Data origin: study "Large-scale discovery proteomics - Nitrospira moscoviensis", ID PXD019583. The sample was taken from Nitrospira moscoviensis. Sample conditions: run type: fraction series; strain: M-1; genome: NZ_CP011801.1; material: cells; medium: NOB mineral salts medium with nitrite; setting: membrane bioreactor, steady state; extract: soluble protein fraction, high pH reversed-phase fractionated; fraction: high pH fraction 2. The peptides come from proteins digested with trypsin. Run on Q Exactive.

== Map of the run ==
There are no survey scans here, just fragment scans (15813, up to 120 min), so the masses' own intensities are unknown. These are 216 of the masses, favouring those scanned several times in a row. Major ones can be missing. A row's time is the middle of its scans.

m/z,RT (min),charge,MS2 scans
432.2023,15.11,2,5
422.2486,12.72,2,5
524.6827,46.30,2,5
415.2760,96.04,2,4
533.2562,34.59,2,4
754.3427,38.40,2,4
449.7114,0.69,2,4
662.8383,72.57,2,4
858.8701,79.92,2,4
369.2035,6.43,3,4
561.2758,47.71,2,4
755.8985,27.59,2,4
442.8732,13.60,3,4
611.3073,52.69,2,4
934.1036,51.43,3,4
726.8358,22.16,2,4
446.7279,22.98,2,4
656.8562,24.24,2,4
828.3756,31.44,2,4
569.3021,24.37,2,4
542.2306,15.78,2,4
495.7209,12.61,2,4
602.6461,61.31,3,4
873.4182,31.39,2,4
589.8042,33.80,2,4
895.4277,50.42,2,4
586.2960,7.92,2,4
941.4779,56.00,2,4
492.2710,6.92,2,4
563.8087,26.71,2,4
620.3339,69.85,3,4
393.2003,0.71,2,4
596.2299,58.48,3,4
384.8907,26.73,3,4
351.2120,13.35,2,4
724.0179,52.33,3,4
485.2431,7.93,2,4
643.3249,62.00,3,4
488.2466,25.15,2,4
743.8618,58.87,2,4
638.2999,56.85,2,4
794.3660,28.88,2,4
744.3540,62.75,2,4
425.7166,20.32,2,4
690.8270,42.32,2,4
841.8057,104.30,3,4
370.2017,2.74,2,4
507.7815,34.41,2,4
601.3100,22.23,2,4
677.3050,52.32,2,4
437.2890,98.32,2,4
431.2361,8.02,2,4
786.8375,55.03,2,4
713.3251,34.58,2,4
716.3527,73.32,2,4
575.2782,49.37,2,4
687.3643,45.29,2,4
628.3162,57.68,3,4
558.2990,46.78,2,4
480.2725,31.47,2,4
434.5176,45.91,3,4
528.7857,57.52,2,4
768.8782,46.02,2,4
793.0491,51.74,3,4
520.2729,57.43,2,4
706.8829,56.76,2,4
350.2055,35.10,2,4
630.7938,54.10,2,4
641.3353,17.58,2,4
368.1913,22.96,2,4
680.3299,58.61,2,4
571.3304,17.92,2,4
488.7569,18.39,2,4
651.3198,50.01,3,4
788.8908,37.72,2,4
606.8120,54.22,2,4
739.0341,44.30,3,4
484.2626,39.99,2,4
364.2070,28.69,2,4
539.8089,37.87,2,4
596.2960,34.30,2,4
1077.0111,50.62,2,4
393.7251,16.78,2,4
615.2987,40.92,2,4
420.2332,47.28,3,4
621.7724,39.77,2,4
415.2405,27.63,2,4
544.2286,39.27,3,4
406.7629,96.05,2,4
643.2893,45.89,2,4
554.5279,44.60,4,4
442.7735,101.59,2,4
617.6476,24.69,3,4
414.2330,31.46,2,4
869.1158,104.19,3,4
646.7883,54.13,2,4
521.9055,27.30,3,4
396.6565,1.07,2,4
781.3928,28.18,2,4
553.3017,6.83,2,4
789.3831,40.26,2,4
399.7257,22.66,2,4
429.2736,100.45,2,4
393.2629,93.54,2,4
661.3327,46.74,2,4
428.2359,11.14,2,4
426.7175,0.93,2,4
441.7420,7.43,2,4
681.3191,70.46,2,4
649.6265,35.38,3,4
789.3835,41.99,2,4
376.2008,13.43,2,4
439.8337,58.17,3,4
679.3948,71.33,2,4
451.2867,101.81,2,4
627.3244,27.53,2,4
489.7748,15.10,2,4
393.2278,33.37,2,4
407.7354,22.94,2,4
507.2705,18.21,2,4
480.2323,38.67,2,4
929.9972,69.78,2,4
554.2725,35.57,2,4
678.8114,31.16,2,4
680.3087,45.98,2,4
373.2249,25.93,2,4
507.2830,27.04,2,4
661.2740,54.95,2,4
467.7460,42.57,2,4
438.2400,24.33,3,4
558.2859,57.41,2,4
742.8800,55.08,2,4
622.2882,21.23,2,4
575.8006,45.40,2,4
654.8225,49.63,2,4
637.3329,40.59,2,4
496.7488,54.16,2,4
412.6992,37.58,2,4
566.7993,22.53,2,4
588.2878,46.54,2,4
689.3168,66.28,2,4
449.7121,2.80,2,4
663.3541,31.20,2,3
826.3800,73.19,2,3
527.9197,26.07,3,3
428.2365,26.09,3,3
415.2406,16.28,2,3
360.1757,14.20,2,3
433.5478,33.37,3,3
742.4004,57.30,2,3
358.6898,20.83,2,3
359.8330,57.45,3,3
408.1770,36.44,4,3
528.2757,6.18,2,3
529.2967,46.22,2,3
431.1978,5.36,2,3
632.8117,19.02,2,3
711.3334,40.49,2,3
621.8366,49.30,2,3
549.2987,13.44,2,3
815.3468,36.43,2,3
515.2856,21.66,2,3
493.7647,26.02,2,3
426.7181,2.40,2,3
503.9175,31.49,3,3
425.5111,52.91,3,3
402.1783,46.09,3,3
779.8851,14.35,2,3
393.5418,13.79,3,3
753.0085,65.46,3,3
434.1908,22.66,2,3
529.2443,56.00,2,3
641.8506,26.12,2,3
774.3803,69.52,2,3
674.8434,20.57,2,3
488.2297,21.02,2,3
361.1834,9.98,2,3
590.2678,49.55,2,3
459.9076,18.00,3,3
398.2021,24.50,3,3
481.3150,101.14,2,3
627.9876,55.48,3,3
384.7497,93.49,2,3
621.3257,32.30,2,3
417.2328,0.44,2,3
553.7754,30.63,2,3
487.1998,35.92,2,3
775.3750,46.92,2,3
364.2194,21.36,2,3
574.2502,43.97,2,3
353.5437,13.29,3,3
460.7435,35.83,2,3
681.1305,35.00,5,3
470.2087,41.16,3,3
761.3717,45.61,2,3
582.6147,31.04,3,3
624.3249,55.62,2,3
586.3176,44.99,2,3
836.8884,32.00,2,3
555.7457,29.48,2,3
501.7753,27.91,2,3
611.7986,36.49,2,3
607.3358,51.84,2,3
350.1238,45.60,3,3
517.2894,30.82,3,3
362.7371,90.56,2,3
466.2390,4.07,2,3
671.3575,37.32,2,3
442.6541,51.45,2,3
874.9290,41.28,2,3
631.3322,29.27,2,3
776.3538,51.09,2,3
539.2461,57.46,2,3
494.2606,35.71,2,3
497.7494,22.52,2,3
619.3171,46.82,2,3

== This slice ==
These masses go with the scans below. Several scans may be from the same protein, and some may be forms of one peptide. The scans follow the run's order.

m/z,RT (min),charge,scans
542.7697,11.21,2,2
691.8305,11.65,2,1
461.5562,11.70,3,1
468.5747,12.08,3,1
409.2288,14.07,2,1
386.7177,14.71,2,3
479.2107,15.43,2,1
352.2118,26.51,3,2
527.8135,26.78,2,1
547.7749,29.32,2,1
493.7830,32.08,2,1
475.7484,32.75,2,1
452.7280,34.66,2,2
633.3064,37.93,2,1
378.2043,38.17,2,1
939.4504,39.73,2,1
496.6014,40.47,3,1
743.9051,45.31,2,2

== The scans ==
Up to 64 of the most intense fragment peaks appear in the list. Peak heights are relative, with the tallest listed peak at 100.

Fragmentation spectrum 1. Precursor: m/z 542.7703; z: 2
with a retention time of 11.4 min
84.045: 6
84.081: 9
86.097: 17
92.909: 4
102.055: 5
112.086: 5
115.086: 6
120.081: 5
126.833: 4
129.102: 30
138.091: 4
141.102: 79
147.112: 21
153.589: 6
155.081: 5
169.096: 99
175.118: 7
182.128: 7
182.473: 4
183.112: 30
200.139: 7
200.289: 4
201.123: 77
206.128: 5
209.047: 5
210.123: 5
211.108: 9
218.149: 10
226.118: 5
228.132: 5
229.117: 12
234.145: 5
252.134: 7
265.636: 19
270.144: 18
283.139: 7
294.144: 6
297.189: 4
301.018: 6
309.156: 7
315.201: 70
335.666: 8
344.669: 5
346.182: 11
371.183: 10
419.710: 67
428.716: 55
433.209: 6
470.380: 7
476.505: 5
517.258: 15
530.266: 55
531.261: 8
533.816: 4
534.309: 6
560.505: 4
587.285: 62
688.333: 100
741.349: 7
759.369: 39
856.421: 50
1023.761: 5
Assignment: EVPATGPSGGGR (0.99)
Fragment matches:
mz,ion
688.333,y8
169.096,int PA
141.102,int PA-CO
201.123,a2
419.710,y10-H2O++
587.285,y7
530.266,y6
428.716,y10++
856.421,y10
759.369,y9
265.636,y6++
270.144,int PAT
229.117,b2
346.182,y4
371.183,y9-H2O++
211.108,b2-H2O
335.666,y8-H2O++
252.134,int PAT-H2O
175.118,y1
294.144,y7++
84.045,imm(E-H2O)
433.209,y5
112.086,imm(R-NH3)
344.669,y8++
155.081,int GP
102.055,a1

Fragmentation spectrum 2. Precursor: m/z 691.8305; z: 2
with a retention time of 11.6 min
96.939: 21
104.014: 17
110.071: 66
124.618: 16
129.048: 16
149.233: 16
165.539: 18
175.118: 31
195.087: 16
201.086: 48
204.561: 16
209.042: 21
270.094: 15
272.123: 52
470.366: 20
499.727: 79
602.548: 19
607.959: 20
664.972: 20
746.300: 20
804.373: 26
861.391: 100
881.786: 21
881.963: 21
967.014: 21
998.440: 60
Assignment: AEAIHGGMNQAQR (0.99)
Fragment matches:
mz,ion
861.391,y8
499.727,y9++
110.071,imm(H)
998.440,y9
272.123,b3
201.086,b2
175.118,y1
804.373,y7
195.087,int HG

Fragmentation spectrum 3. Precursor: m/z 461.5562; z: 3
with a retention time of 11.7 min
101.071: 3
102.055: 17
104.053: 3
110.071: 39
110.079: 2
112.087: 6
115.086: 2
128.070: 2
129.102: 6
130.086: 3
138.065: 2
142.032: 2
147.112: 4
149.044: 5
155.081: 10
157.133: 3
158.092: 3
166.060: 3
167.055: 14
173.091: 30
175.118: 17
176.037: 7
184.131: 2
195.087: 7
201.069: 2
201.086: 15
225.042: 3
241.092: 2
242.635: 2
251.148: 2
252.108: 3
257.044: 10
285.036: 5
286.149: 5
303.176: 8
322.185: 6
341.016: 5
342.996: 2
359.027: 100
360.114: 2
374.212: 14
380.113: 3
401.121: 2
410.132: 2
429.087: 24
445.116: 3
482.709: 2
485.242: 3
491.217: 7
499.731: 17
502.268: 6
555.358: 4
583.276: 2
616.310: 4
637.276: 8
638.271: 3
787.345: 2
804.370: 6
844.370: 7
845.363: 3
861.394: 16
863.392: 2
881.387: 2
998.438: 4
Same neutral mass as scan 2, in a different charge state and at about the same time. Shared peaks include that scan's b2, y1, y7, y8, y9 and y9++.
Assignment: AEAIHGGMNQAQR (0.99)
Fragment matches:
mz,ion
110.071,imm(H)
173.091,a2
102.055,imm(E)
175.118,y1
499.731,y9++
861.394,y8
201.086,b2
374.212,y3
303.176,y2
844.370,y8-NH3
195.087,int HG
491.217,y9-NH3++
502.268,y4
112.087,imm(R-NH3)
804.370,y7
322.185,int AIH
286.149,y2-NH3
998.438,y9
616.310,y5
101.071,imm(Q)
485.242,y4-NH3
252.108,int HGG
158.092,y1-NH3
104.053,imm(M)
881.387,b9
251.148,int IH
583.276,y11-NH3++
787.345,y7-NH3

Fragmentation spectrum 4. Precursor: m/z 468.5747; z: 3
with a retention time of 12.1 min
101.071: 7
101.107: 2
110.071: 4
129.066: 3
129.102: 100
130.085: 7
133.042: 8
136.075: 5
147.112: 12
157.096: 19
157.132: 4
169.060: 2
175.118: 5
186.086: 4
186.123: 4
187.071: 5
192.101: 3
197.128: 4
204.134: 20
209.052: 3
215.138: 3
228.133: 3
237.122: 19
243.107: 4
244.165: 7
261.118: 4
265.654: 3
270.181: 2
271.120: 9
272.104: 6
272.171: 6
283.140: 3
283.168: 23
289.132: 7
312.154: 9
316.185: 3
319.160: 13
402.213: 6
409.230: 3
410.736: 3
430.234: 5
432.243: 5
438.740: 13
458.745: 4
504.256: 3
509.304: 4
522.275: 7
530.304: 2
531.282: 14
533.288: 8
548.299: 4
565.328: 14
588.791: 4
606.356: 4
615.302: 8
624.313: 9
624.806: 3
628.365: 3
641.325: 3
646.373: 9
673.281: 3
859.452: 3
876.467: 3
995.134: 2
Assignment: GVADGQPVDHRPR (0.99)
Fragment matches:
mz,ion
129.102,a2
283.168,y4++
157.096,b2
531.282,y9++
565.328,y4
438.740,y7++
312.154,int PVD
624.313,y11++
615.302,b12++
101.071,imm(Q)
522.275,y9-H2O++
272.171,y2
187.071,int AD
175.118,y1
430.234,y7-NH3++
548.299,y4-NH3
186.086,int GQ
110.071,imm(H)
197.128,int PV
588.791,y10++
283.140,int GQP
859.452,y7-NH3
876.467,y7
228.133,b3

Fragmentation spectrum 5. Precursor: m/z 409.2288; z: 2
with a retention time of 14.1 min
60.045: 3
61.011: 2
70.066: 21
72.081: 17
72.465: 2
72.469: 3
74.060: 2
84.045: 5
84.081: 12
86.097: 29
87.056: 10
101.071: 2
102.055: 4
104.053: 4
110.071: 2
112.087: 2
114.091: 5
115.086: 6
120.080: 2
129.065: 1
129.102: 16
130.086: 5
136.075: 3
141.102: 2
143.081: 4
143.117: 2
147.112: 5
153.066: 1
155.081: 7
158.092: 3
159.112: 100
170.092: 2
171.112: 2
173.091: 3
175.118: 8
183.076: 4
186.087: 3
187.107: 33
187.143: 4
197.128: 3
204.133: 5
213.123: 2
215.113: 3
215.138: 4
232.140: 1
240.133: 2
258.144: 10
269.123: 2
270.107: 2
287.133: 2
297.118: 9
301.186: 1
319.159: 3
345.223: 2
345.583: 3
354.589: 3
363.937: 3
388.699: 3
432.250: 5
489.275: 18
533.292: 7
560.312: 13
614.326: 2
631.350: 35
Assignment: SVAAGSLGR (0.99)
Fragment matches:
mz,ion
159.112,a2
631.350,y7
187.107,b2
86.097,imm(L/I)
489.275,y5
72.081,imm(V)
560.312,y6
258.144,b3
175.118,y1
115.086,int AA-CO
432.250,y4
143.081,int AA
158.092,y1-NH3
60.045,a1
215.113,y2-NH3
240.133,b3-H2O
112.087,imm(R-NH3)
345.223,y3
171.112,int VA
614.326,y7-NH3
143.117,int VA-CO
101.071,int AG-CO
287.133,int AAGS
232.140,y2
129.065,int AG

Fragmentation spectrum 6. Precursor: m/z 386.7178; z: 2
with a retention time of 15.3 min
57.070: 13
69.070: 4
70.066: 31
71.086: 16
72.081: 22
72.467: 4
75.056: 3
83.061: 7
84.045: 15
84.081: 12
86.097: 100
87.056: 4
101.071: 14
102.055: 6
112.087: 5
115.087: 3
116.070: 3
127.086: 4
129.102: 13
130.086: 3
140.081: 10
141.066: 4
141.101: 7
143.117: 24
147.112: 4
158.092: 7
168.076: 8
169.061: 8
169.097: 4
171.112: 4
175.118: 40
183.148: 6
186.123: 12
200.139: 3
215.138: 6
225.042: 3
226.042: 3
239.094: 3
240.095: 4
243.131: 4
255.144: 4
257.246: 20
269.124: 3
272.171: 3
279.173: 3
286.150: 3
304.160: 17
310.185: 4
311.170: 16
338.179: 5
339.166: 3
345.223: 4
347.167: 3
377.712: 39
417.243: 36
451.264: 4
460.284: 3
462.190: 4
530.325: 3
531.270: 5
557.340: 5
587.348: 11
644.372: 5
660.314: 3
Assignment: QGGILER (0.99)
Fragment matches:
mz,ion
86.097,imm(L/I)
175.118,y1
377.712,p-H2O++
417.243,y3
143.117,int GI-CO
304.160,y2
84.045,imm(E-H2O)
101.071,a1
587.348,y5
168.076,b2-H2O
169.061,b2-NH3
158.092,a2
102.055,imm(E)
215.138,int LE-CO
338.179,b4-H2O
112.087,imm(R-NH3)
644.372,y6
243.131,int LE
171.112,int GI
451.264,b5-H2O
530.325,y4
286.150,y2-H2O
339.166,b4-NH3

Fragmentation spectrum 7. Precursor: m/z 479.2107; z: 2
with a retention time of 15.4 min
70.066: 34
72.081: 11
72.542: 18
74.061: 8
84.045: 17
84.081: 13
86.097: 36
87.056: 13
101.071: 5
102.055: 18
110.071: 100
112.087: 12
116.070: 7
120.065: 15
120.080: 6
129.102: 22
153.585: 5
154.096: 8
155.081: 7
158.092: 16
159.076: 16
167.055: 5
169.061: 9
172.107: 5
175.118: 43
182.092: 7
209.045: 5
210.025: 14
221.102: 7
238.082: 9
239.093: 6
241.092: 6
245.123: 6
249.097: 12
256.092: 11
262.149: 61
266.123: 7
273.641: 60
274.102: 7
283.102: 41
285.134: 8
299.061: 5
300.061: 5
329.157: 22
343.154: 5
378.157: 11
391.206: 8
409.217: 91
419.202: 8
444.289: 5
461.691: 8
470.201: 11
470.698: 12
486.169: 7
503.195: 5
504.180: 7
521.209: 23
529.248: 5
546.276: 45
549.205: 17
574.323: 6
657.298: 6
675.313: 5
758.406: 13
Assignment: (-17.03)-QGNEHFSR (0.99)
Fragment matches:
mz,ion
110.071,imm(H)
409.217,y3
262.149,y2
273.641,y4++
546.276,y4
175.118,y1
283.102,b3
521.209,a5
329.157,y5-H2O++
102.055,imm(E)
84.045,a1
549.205,b5
158.092,y1-NH3
87.056,imm(N)
470.698,p-NH3++
112.087,imm(R-NH3)
470.201,p-H2O++
169.061,b2
285.134,int HF
391.206,y3-H2O
120.080,imm(F)
245.123,y2-NH3
101.071,imm(Q)
529.248,y4-NH3
675.313,y5

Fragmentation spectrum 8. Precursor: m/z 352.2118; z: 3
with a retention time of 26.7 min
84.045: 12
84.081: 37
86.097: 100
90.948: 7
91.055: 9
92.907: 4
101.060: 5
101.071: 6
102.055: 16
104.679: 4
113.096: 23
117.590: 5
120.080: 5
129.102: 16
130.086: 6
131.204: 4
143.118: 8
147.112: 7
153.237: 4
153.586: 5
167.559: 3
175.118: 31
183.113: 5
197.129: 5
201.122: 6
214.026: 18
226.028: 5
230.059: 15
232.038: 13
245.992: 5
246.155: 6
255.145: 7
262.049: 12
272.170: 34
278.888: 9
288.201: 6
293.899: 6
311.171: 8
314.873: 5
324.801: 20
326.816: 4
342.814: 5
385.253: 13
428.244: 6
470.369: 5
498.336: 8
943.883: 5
Assignment: KAEVEILPR (0.99)
Fragment matches:
mz,ion
86.097,imm(L/I)
84.081,imm(K-NH3)
272.170,y2
175.118,y1
102.055,imm(E)
385.253,y3
84.045,imm(E-H2O)
498.336,y4
311.171,b3-H2O
255.145,y2-NH3
428.244,b4
183.113,b2-NH3

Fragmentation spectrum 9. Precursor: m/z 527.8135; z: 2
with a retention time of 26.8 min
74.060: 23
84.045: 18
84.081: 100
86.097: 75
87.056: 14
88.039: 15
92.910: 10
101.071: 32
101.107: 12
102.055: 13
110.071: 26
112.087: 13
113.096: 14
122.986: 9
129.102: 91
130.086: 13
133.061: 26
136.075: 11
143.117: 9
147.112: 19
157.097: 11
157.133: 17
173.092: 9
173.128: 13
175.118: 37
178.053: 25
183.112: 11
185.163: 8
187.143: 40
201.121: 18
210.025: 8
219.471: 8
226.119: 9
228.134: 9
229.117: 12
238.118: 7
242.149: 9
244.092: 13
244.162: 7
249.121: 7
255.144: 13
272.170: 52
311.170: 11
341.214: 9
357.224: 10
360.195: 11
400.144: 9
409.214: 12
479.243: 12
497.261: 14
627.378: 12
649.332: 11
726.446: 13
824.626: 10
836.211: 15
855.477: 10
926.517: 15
Assignment: KAEVEILPR (0.99)
Fragment matches:
mz,ion
84.081,imm(K-NH3)
86.097,imm(L/I)
272.170,y2
175.118,y1
84.045,imm(E-H2O)
926.517,y8
102.055,imm(E)
255.144,y2-NH3
726.446,y6
112.087,imm(R-NH3)
101.107,a1
627.378,y5
183.112,b2-NH3
311.170,b3-H2O
855.477,y7

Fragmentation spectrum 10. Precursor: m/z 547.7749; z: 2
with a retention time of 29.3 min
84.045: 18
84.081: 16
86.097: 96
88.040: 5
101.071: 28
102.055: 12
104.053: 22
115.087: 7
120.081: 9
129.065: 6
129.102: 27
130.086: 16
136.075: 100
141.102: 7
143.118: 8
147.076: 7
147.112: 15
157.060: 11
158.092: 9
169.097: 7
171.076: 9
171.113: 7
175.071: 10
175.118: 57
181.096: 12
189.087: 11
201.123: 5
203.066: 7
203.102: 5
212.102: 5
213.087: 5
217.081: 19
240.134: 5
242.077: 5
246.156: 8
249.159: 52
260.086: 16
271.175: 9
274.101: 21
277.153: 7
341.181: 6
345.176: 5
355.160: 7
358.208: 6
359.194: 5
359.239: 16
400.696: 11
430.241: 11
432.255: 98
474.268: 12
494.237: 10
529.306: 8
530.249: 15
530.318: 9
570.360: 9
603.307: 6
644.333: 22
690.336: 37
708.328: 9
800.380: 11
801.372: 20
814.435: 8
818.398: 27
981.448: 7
Assignment: LYQSEDLAR (0.99)
Fragment matches:
mz,ion
136.075,imm(Y)
86.097,imm(L/I)
175.118,y1
249.159,a2
690.336,y6
101.071,imm(Q)
818.398,y7
801.372,y7-NH3
217.081,int SE
84.045,imm(E-H2O)
359.239,y3
474.268,y4
102.055,imm(E)
400.696,y7-H2O++
800.380,y7-H2O
189.087,int SE-CO
158.092,y1-NH3
246.156,y2
277.153,b2
603.307,y5
88.040,imm(D)

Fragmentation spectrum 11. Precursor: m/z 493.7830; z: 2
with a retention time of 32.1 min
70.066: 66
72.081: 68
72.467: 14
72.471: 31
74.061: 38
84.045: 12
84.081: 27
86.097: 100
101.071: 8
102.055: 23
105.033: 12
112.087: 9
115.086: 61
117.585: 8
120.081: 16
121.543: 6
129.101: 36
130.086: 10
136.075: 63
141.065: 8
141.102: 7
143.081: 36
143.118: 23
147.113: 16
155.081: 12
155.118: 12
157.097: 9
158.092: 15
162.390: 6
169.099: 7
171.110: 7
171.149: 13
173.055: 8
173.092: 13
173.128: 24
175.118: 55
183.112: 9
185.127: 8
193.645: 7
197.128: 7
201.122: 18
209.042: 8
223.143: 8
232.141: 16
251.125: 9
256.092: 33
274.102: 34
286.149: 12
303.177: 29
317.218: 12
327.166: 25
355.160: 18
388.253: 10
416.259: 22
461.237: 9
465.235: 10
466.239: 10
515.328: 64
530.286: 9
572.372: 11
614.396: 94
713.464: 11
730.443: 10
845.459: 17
Assignment: GDTVVVIAGR (0.99)
Fragment matches:
mz,ion
86.097,imm(L/I)
614.396,y6
72.081,imm(V)
515.328,y5
175.118,y1
74.061,imm(T)
274.102,b3
256.092,b3-H2O
303.177,y3
173.128,int TV-CO
416.259,y4
201.122,int TV
355.160,b4-H2O
232.141,y2
158.092,y1-NH3
286.149,y3-NH3
713.464,y7
183.112,int TV-H2O
112.087,imm(R-NH3)
173.055,b2
185.127,int IA
Probably co-isolated: AADGTALAGLK, charge 2, m/z 494.28; its peaks: b2 143.081, y1 147.113, y3 317.218, y4 388.253, y6 572.372, y8 730.443

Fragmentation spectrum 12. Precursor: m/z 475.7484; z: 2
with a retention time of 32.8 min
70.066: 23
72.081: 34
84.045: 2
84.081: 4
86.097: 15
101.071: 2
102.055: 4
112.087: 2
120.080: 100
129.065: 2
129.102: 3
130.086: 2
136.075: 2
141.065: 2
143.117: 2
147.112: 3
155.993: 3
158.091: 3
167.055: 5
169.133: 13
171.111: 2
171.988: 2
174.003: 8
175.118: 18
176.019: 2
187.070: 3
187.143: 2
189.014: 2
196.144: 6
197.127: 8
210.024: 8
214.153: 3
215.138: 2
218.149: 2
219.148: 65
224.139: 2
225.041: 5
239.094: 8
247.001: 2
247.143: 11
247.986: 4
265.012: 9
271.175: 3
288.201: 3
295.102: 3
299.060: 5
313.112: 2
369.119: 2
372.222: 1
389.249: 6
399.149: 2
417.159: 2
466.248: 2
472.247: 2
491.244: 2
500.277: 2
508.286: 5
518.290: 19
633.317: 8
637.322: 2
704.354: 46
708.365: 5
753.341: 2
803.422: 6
Assignment: FVADETLR (0.99)
Fragment matches:
mz,ion
120.080,imm(F)
219.148,a2
704.354,y6
72.081,imm(V)
518.290,y4
175.118,y1
86.097,imm(L/I)
247.143,b2
197.127,int TL-H2O
633.317,y5
803.422,y7
389.249,y3
102.055,imm(E)
271.175,y2-NH3
158.091,y1-NH3
288.201,y2
187.070,int AD
112.087,imm(R-NH3)
84.045,imm(E-H2O)
417.159,int ADET
500.277,y4-H2O
143.117,int VA-CO
215.138,int TL
187.143,int TL-CO
171.111,int VA
372.222,y3-NH3

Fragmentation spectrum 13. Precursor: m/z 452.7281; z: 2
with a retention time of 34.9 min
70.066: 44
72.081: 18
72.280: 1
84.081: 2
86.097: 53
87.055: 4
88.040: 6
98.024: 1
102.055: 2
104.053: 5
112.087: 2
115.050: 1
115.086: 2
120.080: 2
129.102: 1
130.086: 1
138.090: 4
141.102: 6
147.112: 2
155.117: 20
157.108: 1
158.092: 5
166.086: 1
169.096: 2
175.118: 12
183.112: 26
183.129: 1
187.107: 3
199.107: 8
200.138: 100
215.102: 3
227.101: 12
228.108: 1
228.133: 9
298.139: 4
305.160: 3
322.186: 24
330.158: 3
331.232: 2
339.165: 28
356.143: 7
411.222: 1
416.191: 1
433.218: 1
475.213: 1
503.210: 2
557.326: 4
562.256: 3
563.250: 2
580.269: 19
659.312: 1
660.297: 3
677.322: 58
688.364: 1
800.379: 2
Assignment: NLPEEFR (0.98)
Fragment matches:
mz,ion
200.138,a2
677.322,y5
86.097,imm(L/I)
70.066,imm(P)
339.165,y5++
322.186,y2
580.269,y4
227.101,int PE
175.118,y1
228.133,b2
199.107,int PE-CO
356.143,int PEE
158.092,y1-NH3
87.055,a1
305.160,y2-NH3
660.297,y5-NH3
562.256,y4-H2O
330.158,y5-H2O++
102.055,imm(E)
120.080,imm(F)
112.087,imm(R-NH3)
503.210,int PEEF
433.218,y3-H2O
659.312,y5-H2O
157.108,y1-H2O

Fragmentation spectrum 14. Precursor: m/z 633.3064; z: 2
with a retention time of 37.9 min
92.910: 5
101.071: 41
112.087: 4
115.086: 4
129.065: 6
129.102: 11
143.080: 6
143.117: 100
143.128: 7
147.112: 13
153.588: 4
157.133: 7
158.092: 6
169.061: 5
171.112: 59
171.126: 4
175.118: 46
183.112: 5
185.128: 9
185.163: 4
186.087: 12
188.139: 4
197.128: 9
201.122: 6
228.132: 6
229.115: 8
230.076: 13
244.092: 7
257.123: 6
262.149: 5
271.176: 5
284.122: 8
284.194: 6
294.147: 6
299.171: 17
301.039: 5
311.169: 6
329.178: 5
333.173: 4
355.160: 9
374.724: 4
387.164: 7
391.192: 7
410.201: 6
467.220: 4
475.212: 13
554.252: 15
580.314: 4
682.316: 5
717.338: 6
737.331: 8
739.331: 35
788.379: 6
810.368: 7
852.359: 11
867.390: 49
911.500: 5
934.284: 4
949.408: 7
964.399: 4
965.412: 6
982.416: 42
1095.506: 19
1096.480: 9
Assignment: AVLDGAGQYTDR (0.99)
Fragment matches:
mz,ion
143.117,a2
171.112,b2
867.390,y8
175.118,y1
982.416,y9
101.071,imm(Q)
739.331,y6
1095.506,y10
554.252,y4
186.087,int GQ
229.115,int LD
244.092,int DGA
391.192,y3
810.368,y7
201.122,int LD-CO
257.123,int AGQ
158.092,y1-NH3
129.065,int GA
284.194,b3
682.316,y5
112.087,imm(R-NH3)
964.399,y9-H2O

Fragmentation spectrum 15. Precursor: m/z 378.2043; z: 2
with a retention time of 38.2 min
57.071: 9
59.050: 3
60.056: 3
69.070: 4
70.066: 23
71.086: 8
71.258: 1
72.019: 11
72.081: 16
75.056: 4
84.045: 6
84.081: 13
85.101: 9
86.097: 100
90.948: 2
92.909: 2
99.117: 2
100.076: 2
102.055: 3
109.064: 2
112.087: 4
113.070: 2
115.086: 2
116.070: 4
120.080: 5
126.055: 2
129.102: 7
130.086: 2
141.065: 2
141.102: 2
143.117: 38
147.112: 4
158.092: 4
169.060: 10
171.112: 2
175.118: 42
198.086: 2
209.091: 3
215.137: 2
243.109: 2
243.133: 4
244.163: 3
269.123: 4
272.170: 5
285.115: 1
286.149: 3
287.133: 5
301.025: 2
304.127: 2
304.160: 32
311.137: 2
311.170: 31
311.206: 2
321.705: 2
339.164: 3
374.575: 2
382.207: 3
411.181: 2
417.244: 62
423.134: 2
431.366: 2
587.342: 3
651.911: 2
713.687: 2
Compared with scan 6, the neutral mass is about 17.03 Da lighter. Shared peaks include scan 6's y1, y2, y3 and y5.
Assignment: (-17.03)-QGGILER (0.98)
Fragment matches:
mz,ion
86.097,imm(L/I)
417.244,y3
175.118,y1
143.117,int GI-CO
304.160,y2
311.170,a4
169.060,b2
84.045,a1
287.133,y2-NH3
112.087,imm(R-NH3)
158.092,y1-NH3
243.133,int LE
286.149,y2-H2O
339.164,b4
102.055,imm(E)
587.342,y5
171.112,int GI
141.065,a2
198.086,a3
215.137,int LE-CO

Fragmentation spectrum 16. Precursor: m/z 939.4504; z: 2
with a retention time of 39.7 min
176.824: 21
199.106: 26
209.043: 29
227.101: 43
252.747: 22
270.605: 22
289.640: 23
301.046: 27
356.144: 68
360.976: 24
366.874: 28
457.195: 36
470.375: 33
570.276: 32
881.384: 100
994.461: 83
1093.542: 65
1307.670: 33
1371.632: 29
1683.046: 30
Assignment: SQPEETLVLPNDEHNR (0.90)
Fragment matches:
mz,ion
881.384,y7
994.461,y8
356.144,int PEE
1093.542,y9
457.195,int PEET
1307.670,y11
570.276,int PEETL

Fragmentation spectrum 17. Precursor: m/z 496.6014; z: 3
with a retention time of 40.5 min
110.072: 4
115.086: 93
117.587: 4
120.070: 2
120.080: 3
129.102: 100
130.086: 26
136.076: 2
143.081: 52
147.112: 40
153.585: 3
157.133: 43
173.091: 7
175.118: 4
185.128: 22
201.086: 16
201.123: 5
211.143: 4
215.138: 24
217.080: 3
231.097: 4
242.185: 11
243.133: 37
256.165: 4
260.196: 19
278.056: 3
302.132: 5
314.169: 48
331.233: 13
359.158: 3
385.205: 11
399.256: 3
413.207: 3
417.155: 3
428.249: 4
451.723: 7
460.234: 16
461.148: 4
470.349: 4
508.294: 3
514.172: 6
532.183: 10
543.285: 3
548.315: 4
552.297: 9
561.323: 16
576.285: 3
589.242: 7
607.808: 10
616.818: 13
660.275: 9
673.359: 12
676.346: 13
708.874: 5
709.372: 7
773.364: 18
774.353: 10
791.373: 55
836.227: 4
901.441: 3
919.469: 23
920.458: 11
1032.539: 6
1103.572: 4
Assignment: AALEAIKN(+0.98)DTEALK (0.99)
Fragment matches:
mz,ion
129.102,y1-H2O
115.086,a2
791.373,y7
143.081,b2
314.169,int ALE
157.133,int AL-CO
147.112,y1
243.133,int LE
130.086,y1-NH3
215.138,int LE-CO
919.469,y8
185.128,int AL
260.196,y2
773.364,y7-H2O
460.234,y8++
201.086,int EA
561.323,y5
676.346,y6
616.818,y11++
331.233,y3
673.359,y12++
385.205,b4
242.185,y2-H2O
607.808,y11-H2O++
774.353,y7-NH3
552.297,y10++
451.723,y8-NH3++
709.372,y13++ isotope
173.091,int EA-CO
1032.539,y9
302.132,int TEA
708.874,y13++
256.165,b3
461.148,int N(+0.98)DTE
1103.572,y10
428.249,int AIKN(+0.98)
231.097,int TE
217.080,int DT
543.285,y10-H2O++

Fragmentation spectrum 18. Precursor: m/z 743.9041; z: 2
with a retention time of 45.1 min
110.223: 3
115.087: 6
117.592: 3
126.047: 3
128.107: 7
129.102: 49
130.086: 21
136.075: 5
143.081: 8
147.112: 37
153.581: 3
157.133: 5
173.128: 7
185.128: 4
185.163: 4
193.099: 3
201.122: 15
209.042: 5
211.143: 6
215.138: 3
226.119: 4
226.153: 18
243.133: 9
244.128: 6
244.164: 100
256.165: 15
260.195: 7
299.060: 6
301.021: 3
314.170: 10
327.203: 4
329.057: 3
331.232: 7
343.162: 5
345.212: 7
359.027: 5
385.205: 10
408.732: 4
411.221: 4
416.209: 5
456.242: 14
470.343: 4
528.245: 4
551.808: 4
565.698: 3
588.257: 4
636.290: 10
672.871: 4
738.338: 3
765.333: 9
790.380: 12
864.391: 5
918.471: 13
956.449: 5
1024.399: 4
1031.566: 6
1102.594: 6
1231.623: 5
Compared with scan 17, the neutral mass is about 0.99 Da lighter. The peaks in common include that scan's b2, b3, b4, y1, y2 and y3. Shifted by that mass, divided by the ion's charge: that scan's y7 to 790.380, y8 to 918.471, y9 to 1031.566, y10 to 1102.594, y10++ to 551.808.
Assignment: AALEAIKNDTEALK (0.99)
Fragment matches:
mz,ion
129.102,y1-H2O
147.112,y1
130.086,y1-NH3
256.165,b3
456.242,b5
918.471,y8
790.380,y7
314.170,int ALE
385.205,b4
143.081,b2
260.195,y2
331.232,y3
1031.566,y9
1102.594,y10
115.087,a2
1231.623,y11
551.808,y10++
672.871,y12++

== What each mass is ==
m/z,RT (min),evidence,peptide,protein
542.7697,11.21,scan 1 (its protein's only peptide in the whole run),EVPATGPSGGGR,Uncharacterized protein (A0A0K2GI88) (rests on one peptide)
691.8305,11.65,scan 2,AEAIHGGMNQAQR,deaD
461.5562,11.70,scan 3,AEAIHGGMNQAQR,deaD
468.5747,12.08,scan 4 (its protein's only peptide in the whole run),GVADGQPVDHRPR,Putative RNA polymerase sigma-E factor (Sigma-24) (A0A0K2GJ48) (rests on one peptide)
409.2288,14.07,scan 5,SVAAGSLGR,HEAT repeat domain-containing protein (A0A0K2GAI1)
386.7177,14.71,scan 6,QGGILER,rplX
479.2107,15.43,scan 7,(-17.03)-QGNEHFSR,Uncharacterized protein (A0A0K2G9X2)
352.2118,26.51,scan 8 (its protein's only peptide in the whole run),KAEVEILPR,Putative Sugar nucleotidyltransferase (A0A0K2G7Y4) (rests on one peptide)
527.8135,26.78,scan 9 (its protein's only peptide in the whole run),KAEVEILPR,Putative Sugar nucleotidyltransferase (A0A0K2G7Y4) (rests on one peptide)
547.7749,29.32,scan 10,LYQSEDLAR,histidine kinase (A0A0K2GDT8)
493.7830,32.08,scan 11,GDTVVVIAGR,rplX
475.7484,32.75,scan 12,FVADETLR,Nucleotidyltransferase (A0A0K2GF74)
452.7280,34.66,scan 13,NLPEEFR,Nucleotidyltransferase (A0A0K2GF74)
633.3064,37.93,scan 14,AVLDGAGQYTDR,histidine kinase (A0A0K2GDT8)
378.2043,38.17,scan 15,(-17.03)-QGGILER,rplX
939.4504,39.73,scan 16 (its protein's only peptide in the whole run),SQPEETLVLPNDEHNR,Putative Mercuric reductase (A0A0K2G917) (rests on one peptide)
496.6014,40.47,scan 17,AALEAIKN(+0.98)DTEALK,DUF4398 domain-containing protein (A0A0K2G6Y9)
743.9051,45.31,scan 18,AALEAIKNDTEALK,DUF4398 domain-containing protein (A0A0K2G6Y9)

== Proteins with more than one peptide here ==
- Scans 6, 11 and 15: 2 peptides of Large ribosomal subunit protein uL24 (rplX, A0A0K2G9M7). These scans cover residues 16-25 and 63-69 of its 113 residues.
- Scans 10 and 14: 2 peptides of histidine kinase (NITMOv2_2702, A0A0K2GDT8). These scans cover residues 212-220 and 367-378 of its 378 residues.
- Scans 12 and 13: 2 peptides of Nucleotidyltransferase (NITMOv2_3209, A0A0K2GF74). These scans cover residues 31-38 and 54-60 of its 114 residues.